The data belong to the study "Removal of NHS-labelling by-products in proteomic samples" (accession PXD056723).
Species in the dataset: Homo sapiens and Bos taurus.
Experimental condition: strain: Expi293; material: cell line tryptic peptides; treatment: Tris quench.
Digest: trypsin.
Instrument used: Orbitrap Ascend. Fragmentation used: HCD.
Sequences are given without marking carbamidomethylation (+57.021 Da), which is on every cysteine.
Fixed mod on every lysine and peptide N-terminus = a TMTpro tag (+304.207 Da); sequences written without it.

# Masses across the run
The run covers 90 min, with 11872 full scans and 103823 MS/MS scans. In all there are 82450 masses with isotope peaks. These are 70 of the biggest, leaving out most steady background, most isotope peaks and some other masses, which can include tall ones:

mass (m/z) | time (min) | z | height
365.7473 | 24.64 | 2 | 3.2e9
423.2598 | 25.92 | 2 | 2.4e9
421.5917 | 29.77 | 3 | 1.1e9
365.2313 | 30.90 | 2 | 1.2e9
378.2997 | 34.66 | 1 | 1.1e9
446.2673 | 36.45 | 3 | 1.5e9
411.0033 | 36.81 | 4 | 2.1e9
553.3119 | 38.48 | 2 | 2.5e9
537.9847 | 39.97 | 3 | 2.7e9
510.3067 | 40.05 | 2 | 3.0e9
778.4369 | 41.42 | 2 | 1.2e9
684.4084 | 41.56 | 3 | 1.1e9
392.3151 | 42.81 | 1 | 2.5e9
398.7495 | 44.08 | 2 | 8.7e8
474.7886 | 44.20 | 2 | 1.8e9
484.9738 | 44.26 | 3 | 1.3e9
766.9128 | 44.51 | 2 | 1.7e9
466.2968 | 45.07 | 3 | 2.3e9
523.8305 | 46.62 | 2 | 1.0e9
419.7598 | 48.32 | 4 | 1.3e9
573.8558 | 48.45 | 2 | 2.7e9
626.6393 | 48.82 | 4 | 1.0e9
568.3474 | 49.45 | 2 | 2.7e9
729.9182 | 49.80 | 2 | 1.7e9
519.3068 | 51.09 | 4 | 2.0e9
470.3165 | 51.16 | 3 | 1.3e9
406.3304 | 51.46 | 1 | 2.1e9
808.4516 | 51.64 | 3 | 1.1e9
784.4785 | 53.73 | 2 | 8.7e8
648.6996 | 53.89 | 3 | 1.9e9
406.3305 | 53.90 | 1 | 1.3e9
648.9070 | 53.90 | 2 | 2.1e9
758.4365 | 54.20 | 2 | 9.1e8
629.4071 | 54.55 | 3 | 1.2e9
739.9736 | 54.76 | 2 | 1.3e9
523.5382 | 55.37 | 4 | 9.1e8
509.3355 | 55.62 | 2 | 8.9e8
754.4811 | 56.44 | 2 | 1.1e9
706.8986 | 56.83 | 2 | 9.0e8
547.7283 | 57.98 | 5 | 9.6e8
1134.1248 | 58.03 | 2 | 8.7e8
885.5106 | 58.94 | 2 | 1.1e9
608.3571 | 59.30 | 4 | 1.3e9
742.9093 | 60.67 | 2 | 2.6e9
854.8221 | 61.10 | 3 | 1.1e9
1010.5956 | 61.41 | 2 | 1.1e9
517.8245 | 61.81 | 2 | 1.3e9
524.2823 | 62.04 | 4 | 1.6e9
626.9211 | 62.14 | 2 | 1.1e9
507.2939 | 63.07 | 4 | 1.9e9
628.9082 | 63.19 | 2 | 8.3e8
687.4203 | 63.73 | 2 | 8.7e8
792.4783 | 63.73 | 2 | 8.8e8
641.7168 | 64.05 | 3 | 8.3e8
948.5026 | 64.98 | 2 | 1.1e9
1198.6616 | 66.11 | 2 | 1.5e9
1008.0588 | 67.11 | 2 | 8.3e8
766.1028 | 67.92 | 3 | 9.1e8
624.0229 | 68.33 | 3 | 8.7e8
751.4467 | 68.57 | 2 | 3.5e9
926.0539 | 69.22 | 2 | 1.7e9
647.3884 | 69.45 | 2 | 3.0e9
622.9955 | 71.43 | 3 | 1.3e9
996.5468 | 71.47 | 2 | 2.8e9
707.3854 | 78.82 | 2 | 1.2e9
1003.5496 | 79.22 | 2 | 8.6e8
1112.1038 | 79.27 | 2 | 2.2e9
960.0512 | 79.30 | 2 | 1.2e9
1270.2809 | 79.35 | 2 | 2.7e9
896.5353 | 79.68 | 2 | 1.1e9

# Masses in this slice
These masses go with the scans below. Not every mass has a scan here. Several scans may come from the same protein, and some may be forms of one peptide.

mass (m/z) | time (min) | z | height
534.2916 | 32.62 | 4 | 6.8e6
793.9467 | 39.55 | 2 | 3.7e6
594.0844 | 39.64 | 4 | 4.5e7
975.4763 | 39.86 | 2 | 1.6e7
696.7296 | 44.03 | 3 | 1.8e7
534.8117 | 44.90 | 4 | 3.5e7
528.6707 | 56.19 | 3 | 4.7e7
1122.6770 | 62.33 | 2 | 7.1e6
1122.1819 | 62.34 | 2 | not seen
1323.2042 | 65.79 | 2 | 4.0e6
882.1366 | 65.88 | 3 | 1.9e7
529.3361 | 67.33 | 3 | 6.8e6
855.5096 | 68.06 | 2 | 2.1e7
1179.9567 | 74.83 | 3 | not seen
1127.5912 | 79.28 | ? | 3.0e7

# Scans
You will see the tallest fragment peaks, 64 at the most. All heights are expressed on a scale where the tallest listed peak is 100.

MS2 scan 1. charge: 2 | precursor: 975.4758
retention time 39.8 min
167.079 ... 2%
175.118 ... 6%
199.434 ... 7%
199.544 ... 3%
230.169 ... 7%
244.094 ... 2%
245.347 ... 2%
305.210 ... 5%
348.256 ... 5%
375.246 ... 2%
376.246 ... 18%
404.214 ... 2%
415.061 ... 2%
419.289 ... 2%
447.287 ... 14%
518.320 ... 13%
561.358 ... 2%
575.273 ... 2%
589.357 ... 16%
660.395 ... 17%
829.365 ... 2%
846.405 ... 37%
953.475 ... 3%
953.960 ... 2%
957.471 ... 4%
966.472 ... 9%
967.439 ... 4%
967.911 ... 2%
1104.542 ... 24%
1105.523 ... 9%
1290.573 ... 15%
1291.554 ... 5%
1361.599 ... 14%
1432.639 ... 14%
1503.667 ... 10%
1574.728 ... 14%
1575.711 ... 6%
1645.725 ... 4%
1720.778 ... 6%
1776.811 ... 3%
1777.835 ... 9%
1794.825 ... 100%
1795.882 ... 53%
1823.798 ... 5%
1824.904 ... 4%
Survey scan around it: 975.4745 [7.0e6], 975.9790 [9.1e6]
Peptide: AAAAAWEEPSSGNGTAR
Match confidence: 90%
Explained peaks: 846.405 (y9), 1104.542 (b8), 376.246 (b1), 660.395 (b5), 589.357 (b4), 1290.573 (y12), 1574.728 (y16), 1432.639 (y14), 447.287 (b2), 1361.599 (y13), 518.320 (b3), 1503.667 (y15), 966.472 (p-H2O++), 175.118 (y1), 305.210 (cleaved tag), 348.256 (a1), 829.365 (y9-NH3), 419.289 (a2)

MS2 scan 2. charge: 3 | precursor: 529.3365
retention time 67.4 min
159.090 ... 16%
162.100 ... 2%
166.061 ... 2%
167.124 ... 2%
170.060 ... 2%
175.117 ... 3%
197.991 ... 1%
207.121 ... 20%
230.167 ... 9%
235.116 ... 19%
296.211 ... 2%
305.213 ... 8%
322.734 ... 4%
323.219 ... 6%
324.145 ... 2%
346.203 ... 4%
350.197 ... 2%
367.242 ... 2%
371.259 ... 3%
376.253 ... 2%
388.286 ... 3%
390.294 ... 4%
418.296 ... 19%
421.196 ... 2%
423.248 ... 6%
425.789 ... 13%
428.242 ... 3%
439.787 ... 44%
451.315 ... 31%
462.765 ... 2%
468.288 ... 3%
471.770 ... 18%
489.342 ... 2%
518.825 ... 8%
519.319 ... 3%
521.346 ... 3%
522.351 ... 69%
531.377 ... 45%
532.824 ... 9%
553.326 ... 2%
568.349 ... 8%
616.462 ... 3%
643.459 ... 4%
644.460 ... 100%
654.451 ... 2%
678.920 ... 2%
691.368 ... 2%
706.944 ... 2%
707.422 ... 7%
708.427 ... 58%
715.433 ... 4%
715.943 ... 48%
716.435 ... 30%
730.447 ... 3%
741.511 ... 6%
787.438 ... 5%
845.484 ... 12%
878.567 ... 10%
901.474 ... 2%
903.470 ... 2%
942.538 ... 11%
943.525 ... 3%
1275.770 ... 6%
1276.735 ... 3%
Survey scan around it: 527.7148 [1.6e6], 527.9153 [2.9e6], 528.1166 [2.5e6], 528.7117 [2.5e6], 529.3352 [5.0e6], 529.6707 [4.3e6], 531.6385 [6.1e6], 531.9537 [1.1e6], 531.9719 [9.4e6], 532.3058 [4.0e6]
Peptide: LLLPHWAK
Match confidence: 99%
Explained peaks: 644.460 (b3), 522.351 (y2), 708.427 (y3), 531.377 (b2), 439.787 (b5++), 451.315 (y1), 207.121 (PH-CO internal), 235.116 (PH internal), 418.296 (b1), 471.770 (y5++), 159.090 (immonium W), 845.484 (y4), 942.538 (y5), 878.567 (b5), 532.824 (b6++), 568.349 (b7++), 305.213 (cleaved tag), 423.248 (y4++), 741.511 (b4), 346.203 (y3-NH3++), 616.462 (a3), 421.196 (PHW internal)

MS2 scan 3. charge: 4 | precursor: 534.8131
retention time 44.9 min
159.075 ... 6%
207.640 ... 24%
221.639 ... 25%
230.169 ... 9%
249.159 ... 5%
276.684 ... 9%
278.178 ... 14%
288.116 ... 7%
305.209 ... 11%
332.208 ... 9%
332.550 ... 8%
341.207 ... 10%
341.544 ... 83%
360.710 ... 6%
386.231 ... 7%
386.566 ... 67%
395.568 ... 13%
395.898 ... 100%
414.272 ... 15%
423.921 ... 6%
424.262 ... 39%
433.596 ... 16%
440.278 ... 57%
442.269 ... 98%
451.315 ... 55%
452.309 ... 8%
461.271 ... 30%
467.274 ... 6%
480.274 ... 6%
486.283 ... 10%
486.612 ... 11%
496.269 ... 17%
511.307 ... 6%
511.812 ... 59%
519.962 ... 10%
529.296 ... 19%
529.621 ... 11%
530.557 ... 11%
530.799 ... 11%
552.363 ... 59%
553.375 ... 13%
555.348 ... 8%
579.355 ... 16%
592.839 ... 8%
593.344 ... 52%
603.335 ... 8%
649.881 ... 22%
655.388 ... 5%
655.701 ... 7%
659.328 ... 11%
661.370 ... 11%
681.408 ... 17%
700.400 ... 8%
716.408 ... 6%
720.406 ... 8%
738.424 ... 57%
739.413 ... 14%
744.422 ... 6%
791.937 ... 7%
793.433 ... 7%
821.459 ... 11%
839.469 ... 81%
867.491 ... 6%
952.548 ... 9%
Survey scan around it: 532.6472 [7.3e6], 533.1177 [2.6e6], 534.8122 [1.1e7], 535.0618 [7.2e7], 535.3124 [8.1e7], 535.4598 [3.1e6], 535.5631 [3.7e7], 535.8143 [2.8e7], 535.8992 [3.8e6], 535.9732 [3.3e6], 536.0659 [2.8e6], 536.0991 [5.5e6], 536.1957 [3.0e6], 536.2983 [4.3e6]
Peptide: no peptide assigned

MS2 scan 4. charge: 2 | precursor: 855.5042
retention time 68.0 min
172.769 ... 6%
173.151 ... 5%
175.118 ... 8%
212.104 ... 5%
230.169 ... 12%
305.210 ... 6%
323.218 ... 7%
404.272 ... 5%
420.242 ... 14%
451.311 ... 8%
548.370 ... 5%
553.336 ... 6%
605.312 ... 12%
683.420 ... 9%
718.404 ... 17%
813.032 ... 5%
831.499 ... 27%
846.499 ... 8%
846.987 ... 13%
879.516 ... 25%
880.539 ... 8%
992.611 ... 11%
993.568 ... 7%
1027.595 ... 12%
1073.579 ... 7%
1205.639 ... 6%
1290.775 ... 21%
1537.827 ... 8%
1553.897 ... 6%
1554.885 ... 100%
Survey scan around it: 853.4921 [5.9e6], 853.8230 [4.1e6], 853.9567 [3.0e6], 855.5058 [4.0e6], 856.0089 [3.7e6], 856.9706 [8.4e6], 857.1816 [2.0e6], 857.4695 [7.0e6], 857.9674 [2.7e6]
Peptide: DGQILPVPNVVVR
Match confidence: 99%
Explained peaks: 831.499 (b5), 1290.775 (y12), 718.404 (b4), 420.242 (b1), 846.987 (p-NH3++), 605.312 (b3), 1027.595 (b7), 992.611 (y9), 683.420 (y6), 175.118 (y1), 846.499 (p-H2O++), 305.210 (cleaved tag)

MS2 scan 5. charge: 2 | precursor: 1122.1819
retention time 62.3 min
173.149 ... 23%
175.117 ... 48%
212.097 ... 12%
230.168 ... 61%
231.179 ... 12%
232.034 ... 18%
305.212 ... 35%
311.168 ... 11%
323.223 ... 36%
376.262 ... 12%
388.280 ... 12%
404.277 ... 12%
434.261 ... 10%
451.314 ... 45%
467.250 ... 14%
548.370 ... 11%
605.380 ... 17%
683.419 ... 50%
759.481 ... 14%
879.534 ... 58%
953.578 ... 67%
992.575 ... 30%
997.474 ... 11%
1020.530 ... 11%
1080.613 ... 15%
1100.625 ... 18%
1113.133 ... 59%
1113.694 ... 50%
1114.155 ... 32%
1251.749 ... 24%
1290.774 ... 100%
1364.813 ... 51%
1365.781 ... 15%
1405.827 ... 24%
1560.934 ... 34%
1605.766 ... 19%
Against scan 4, the neutral mass is about 533.36 Da heavier. Shared peaks include scan 4's y1, y6 and y12. Moved by the same mass: that scan's b1 to 953.578 (b3 here), b4 to 1251.749 (b6 here), b7 to 1560.934 (b9 here).
Peptide: TKDGQILPVPNVVVR
Match confidence: 90%
Explained peaks: 1290.774 (y12), 953.578 (b3), 879.534 (y8), 1364.813 (b7), 683.419 (y6), 1113.694 (p-NH3++), 175.117 (y1), 305.212 (cleaved tag), 1560.934 (b9), 992.575 (b4-H2O), 1251.749 (b6), 1405.827 (y13), 311.168 (VPN internal)

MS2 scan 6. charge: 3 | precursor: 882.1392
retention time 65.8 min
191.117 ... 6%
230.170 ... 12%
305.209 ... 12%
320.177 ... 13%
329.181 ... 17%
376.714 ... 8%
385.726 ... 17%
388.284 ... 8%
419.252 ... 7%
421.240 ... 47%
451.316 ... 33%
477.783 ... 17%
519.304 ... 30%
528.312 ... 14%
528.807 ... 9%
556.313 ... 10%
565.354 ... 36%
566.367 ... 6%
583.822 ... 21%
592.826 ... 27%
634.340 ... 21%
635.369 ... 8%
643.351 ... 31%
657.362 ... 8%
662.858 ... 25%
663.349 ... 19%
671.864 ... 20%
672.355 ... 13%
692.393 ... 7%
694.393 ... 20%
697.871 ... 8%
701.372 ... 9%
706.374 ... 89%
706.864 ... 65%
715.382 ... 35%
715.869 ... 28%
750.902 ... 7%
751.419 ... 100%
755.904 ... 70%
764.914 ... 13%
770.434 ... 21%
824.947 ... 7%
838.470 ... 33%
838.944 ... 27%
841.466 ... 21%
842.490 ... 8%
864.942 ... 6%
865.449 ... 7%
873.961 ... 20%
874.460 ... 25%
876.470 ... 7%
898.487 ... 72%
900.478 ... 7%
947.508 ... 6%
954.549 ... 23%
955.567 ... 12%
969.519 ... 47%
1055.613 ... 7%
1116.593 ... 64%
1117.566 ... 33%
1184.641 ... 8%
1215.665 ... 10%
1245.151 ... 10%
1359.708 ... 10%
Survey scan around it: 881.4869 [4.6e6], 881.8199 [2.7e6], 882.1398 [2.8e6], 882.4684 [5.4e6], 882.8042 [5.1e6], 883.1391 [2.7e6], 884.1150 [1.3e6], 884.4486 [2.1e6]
Peptide: NHTLALTETGSVFAFGENK
Match confidence: 99%
Explained peaks: 751.419 (y4), 706.374 (b11-H2O++), 898.487 (y5), 755.904 (b12-H2O++), 706.864 (b11-NH3++), 1116.593 (y7), 969.519 (y6), 421.240 (b5++), 565.354 (y2), 715.382 (b11++), 451.316 (y1), 643.351 (b9++), 519.304 (b7-H2O++), 592.826 (b8++), 662.858 (b10-H2O++), 874.460 (b14++ 13C), 954.549 (b6), 583.822 (b8-H2O++), 841.466 (b5), 770.434 (b4), 634.340 (b9-H2O++), 694.393 (y3), 671.864 (b10++), 873.961 (b14++), 663.349 (b10-NH3++), 329.181 (b3++), 477.783 (b6++), 385.726 (b4++), 528.312 (b7++), 764.914 (b12++), 320.177 (b3-H2O++), 305.209 (cleaved tag), 556.313 (b2), 1215.665 (y8), 1359.708 (y10), 376.714 (b4-H2O++), 657.362 (b3), 1184.641 (b8), 865.449 (b14-NH3++), 1055.613 (b7), 876.470 (p-NH3+++), 419.252 (b1), 864.942 (b14-H2O++), 947.508 (b15++)

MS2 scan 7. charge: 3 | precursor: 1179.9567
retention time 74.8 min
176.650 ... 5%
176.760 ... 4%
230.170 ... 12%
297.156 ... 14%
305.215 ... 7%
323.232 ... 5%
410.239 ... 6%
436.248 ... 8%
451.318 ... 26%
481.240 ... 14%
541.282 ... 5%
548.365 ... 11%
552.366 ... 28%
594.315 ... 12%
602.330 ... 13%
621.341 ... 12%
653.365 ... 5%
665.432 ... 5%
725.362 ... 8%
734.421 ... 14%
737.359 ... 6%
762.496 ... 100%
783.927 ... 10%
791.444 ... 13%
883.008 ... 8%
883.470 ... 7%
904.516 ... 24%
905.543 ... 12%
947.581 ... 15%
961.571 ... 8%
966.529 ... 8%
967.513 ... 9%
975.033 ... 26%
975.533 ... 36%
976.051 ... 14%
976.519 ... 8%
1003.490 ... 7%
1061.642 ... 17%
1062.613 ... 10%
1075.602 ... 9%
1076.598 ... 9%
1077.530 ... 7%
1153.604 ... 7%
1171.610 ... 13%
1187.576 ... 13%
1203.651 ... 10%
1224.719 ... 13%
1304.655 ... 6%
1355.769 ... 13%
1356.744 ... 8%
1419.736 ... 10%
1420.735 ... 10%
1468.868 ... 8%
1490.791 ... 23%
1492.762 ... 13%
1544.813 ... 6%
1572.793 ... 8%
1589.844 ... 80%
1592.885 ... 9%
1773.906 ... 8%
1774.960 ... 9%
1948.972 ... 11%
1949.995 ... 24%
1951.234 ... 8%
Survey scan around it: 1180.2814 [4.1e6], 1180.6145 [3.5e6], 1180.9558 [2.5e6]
Peptide: MGQLGLGNQTDAVPSPAQIMYNGQPITK
Match confidence: 99%
Explained peaks: 762.496 (y4), 1589.844 (b13), 975.533 (y15++ 13C), 552.366 (y2), 975.033 (y15++), 451.318 (y1), 904.516 (b6), 1061.642 (y7), 947.581 (y6), 297.156 (PAQ internal), 734.421 (b4), 481.240 (PSPAQ internal), 791.444 (b5), 621.341 (b3), 1420.735 (b11 13C), 1419.736 (b11), 1203.651 (b9), 1076.598 (b8 13C), 1075.602 (b8), 436.248 (b1), 1572.793 (b13-NH3), 1773.906 (b15), 966.529 (y15-NH3++), 305.215 (cleaved tag), 410.239 (PAQI internal), 541.282 (PAQIM internal)

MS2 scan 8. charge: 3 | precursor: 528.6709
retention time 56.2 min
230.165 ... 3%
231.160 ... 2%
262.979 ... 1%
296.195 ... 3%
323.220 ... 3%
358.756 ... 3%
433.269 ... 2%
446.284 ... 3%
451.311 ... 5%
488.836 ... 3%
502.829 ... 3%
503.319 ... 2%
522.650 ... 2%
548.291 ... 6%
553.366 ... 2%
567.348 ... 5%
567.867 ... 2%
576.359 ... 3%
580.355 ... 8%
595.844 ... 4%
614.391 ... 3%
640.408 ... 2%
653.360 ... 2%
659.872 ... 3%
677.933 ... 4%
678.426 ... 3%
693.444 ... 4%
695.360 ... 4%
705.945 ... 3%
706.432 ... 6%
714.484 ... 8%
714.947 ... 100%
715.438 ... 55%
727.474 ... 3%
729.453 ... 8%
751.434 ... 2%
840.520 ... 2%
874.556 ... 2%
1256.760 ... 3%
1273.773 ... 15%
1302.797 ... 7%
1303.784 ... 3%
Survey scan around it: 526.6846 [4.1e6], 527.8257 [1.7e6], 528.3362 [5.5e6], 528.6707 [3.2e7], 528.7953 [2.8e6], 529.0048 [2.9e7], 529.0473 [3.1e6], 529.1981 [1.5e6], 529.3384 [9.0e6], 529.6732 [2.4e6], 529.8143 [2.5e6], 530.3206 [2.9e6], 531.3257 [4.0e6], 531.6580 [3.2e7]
Peptide: RVAIFIEK
Match confidence: 80%
Explained peaks: 580.355 (y2), 451.311 (y1), 567.348 (b7++), 693.444 (y3), 727.474 (b4-NH3), 502.829 (b6++), 446.284 (b5++), 614.391 (b3-NH3), 874.556 (b5-NH3), 840.520 (y4), 231.160 (b1++)

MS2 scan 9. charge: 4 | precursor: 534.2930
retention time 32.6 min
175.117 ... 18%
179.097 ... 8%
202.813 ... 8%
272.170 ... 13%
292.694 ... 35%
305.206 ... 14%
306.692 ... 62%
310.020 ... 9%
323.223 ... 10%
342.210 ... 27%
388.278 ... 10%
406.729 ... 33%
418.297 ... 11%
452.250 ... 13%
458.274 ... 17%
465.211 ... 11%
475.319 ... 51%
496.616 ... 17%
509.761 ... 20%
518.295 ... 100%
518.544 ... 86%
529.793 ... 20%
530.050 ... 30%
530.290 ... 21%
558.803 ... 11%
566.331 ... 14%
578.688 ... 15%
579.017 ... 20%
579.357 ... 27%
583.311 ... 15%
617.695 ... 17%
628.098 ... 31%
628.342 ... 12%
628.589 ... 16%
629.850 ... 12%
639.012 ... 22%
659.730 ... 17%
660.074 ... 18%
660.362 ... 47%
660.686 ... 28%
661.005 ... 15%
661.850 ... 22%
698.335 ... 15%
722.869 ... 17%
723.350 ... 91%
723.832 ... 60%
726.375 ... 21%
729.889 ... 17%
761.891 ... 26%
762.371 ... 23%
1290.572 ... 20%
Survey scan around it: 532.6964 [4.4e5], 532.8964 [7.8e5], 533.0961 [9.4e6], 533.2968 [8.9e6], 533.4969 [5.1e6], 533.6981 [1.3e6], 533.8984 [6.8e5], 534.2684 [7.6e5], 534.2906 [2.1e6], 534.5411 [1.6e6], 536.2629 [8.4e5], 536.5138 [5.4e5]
Peptide: LGHAEQKDEM(+15.99)VPR
Match confidence: 99%
Explained peaks: 518.295 (p-CH4SO++++), 518.544 (p-CH4SO++++ 13C), 306.692 (b3++), 475.319 (b2), 406.729 (b5++), 342.210 (b4++), 761.891 (y10++), 661.850 (y8++), 726.375 (y9++), 529.793 (p-H2O++++), 175.117 (y1), 458.274 (b7+++), 729.889 (y10-CH4SO++), 496.616 (b8+++), 272.170 (y2), 629.850 (y8-CH4SO++), 418.297 (b1)

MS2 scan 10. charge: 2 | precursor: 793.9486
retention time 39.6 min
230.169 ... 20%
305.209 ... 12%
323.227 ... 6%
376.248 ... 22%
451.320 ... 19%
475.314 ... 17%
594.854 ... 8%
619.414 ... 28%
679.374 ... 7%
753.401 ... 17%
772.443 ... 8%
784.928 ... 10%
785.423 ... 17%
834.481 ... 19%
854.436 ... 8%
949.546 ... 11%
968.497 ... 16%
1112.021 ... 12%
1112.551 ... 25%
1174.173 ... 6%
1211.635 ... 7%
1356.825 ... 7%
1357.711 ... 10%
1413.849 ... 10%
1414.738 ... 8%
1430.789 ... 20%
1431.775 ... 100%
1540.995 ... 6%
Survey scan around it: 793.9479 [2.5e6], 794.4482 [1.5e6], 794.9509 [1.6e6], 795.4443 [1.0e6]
Peptide: AVYDTNPAK
Match confidence: 99%
Explained peaks: 619.414 (y3), 376.248 (b1), 451.320 (y1), 475.314 (b2), 753.401 (b4), 968.497 (b6), 949.546 (y6)

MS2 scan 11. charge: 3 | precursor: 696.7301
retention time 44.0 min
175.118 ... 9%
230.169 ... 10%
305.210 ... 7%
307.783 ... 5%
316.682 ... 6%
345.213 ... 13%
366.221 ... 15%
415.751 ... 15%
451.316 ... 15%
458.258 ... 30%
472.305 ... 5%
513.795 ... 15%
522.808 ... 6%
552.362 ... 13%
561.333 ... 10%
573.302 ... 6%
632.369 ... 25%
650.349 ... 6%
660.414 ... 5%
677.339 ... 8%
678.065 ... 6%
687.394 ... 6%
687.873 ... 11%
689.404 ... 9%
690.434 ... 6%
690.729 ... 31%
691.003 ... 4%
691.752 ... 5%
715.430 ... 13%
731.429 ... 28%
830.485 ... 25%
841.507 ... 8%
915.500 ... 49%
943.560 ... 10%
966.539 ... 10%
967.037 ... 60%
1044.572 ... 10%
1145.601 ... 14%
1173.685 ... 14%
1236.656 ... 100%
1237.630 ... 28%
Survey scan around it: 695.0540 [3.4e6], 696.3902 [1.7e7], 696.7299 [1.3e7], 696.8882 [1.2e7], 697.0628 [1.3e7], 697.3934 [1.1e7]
Peptide: AGGAAVVITEPEHTK
Match confidence: 99%
Explained peaks: 915.500 (y5), 690.729 (p-H2O+++), 458.258 (y5++), 731.429 (b6), 830.485 (b7), 632.369 (b5), 451.316 (y1), 1173.685 (b10), 1145.601 (y7), 552.362 (y2), 345.213 (y3++), 561.333 (b4), 1044.572 (y6), 305.210 (cleaved tag), 573.302 (y7++)

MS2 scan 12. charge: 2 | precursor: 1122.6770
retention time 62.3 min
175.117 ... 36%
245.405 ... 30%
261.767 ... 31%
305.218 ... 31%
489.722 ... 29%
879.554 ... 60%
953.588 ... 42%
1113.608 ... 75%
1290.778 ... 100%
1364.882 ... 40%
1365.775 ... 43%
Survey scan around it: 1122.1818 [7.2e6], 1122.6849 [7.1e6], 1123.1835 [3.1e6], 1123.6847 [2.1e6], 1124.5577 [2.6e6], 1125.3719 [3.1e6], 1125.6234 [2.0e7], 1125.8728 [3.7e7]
Peptide: TKDGQILPVPNVVVR isolated at M+1
Match confidence: 60%
Explained peaks: 1290.778 (y12), 879.554 (y8), 953.588 (b3), 175.117 (y1)

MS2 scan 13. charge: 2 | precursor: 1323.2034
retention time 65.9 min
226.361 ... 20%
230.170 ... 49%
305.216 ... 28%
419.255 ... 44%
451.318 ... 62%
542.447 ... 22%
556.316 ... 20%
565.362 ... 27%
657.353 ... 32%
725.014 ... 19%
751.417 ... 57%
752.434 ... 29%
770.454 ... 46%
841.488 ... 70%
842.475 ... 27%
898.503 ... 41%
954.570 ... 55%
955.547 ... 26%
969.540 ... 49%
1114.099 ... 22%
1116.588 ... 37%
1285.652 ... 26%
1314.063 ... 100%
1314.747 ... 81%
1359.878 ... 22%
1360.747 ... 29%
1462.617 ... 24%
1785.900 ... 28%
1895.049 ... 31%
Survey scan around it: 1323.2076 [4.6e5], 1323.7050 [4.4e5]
Peptide: NHTLALTETGSVFAFGENK isolated at M+1
Match confidence: 99%
Explained peaks: 841.488 (b5), 451.318 (y1), 751.417 (y4), 954.570 (b6), 969.540 (y6), 770.454 (b4), 419.255 (b1), 898.503 (y5), 1116.588 (y7), 657.353 (b3), 752.434 (b4-H2O), 305.216 (cleaved tag), 1785.900 (y14-H2O), 565.362 (y2), 1285.652 (y9-NH3), 556.316 (b2)

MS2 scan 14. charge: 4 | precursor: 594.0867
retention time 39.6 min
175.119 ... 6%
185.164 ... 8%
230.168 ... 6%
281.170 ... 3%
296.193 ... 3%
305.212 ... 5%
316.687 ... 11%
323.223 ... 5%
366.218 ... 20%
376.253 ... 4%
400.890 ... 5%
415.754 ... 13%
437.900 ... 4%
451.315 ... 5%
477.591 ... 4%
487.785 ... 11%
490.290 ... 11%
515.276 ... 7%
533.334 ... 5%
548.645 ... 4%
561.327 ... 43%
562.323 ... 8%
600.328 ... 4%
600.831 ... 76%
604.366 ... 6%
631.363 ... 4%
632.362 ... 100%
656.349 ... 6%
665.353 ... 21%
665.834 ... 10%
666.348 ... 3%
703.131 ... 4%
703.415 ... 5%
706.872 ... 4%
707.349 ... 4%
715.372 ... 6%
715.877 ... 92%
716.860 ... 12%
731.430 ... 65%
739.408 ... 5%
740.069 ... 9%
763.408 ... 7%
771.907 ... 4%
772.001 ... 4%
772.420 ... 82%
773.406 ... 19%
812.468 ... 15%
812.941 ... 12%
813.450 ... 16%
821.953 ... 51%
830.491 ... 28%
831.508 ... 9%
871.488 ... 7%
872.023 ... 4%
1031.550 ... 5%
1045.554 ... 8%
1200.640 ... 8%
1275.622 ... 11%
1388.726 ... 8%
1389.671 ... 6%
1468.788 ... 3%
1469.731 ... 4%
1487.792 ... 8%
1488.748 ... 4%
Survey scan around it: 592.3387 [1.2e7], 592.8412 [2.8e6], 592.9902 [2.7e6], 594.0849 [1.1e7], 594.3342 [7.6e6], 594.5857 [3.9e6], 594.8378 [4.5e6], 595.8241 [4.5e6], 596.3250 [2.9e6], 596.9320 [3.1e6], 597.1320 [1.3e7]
Compared with scan 11, this peptide measures about 285.15 Da heavier. Shared peaks include scan 11's b4, b5, b6 and b7. Moved by the same mass, divided by the ion's charge: scan 11's y3++ to 487.785 (y5++ here), y5 to 1200.640 (y7 here), y5++ to 600.831 (y7++ here), y7++ to 715.877 (y9++ here).
Peptide: AGGAAVVITEPEHTKER
Match confidence: 99%
Explained peaks: 632.362 (b5), 715.877 (y9++), 772.420 (y10++), 600.831 (y7++), 731.430 (b6), 821.953 (y11++), 561.327 (b4), 830.491 (b7), 665.353 (y8++), 813.450 (y11-NH3++), 812.941 (y11-H2O++), 490.290 (b3), 487.785 (y5++), 1200.640 (y7), 515.276 (y10+++), 871.488 (y12++), 763.408 (y10-H2O++), 656.349 (y8-H2O++), 175.119 (y1), 604.366 (a5), 533.334 (a4), 305.212 (cleaved tag), 400.890 (y7+++), 706.872 (y9-H2O++), 376.253 (b1), 477.591 (y9+++)

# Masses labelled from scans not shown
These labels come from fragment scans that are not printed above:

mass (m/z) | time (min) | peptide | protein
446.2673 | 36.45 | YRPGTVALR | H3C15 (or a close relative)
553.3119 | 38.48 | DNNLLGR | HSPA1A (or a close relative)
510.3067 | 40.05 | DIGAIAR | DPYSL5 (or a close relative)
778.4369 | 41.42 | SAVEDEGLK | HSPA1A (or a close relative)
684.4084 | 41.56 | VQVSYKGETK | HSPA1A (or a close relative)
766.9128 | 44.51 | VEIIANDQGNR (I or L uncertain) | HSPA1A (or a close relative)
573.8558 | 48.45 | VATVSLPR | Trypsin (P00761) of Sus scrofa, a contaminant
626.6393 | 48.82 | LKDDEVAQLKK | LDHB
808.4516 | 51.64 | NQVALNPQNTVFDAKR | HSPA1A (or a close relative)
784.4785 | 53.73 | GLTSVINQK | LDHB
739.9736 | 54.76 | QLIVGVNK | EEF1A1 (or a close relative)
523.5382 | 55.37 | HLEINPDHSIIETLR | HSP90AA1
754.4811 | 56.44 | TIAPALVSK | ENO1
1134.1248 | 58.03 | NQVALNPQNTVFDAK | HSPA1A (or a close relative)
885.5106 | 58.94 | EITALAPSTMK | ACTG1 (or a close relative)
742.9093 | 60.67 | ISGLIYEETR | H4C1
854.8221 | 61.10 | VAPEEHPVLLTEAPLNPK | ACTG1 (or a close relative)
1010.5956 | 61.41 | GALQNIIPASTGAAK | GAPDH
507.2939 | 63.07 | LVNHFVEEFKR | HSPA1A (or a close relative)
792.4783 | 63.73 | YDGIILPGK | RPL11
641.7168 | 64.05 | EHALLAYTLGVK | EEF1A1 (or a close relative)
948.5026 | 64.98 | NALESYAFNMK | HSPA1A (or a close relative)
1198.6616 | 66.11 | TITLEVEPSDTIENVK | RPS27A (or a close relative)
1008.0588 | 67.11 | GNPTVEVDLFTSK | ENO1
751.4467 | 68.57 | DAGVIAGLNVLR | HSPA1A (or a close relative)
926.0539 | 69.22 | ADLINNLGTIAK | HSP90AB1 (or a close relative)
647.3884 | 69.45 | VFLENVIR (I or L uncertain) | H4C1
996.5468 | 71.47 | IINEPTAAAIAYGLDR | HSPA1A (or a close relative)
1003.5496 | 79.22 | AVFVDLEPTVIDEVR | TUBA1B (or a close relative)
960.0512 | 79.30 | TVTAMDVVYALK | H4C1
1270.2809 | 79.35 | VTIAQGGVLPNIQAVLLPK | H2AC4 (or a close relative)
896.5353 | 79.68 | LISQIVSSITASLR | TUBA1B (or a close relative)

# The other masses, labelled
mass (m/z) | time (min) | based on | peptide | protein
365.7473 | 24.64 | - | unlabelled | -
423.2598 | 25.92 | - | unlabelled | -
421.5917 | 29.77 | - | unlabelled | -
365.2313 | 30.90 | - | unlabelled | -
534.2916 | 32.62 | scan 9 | LGHAEQKDEM(+15.99)VPR | RCC2
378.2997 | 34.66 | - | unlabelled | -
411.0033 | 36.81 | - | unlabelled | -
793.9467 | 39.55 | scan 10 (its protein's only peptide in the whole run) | AVYDTNPAK | GLTP (rests on one peptide)
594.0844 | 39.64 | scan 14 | AGGAAVVITEPEHTKER | RCC2
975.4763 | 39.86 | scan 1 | AAAAAWEEPSSGNGTAR | RCC2
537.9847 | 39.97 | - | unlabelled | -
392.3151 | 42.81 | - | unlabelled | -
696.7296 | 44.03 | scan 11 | AGGAAVVITEPEHTK | RCC2
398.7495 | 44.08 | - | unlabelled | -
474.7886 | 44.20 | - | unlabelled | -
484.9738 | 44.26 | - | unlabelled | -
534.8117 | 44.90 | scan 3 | unlabelled | -
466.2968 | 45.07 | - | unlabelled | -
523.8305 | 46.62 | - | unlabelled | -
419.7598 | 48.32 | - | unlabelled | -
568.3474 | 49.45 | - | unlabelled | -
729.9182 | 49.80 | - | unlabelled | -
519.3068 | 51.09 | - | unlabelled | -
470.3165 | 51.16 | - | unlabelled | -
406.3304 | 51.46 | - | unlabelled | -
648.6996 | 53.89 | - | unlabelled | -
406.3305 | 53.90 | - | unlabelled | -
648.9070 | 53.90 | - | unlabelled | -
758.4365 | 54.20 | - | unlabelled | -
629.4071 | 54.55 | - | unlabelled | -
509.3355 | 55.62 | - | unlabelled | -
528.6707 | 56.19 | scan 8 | RVAIFIEK (uncertain) | RCC2, if the peptide is right
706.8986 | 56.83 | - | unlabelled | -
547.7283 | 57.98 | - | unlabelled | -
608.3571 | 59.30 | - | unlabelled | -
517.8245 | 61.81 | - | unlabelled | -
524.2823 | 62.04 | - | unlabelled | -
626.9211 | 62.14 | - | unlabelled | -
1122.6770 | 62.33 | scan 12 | TKDGQILPVPNVVVR isolated at M+1 (uncertain) | RCC2, if the peptide is right
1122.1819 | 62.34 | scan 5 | TKDGQILPVPNVVVR | RCC2
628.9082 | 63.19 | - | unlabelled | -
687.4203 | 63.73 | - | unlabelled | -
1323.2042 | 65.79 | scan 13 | NHTLALTETGSVFAFGENK isolated at M+1 | RCC2
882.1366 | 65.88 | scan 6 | NHTLALTETGSVFAFGENK | RCC2
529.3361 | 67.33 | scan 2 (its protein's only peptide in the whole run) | LLLPHWAK | GBA1 (rests on one peptide)
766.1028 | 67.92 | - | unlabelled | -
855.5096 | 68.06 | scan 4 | DGQILPVPNVVVR | RCC2
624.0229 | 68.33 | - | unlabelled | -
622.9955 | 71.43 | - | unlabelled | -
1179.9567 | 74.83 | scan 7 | MGQLGLGNQTDAVPSPAQIMYNGQPITK | RCC2
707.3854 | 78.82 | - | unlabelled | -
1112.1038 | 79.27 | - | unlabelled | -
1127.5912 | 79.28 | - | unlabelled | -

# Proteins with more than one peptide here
- Scans 1, 4, 5, 6, 7, 9, 11, 13 and 14: 8 peptides of Protein RCC2 (RCC2, Q9P258). These scans cover residues 6-22, 78-94, 212-258, 319-333 and 362-374 of its 522 residues. Scans 8 and 12 may belong here too.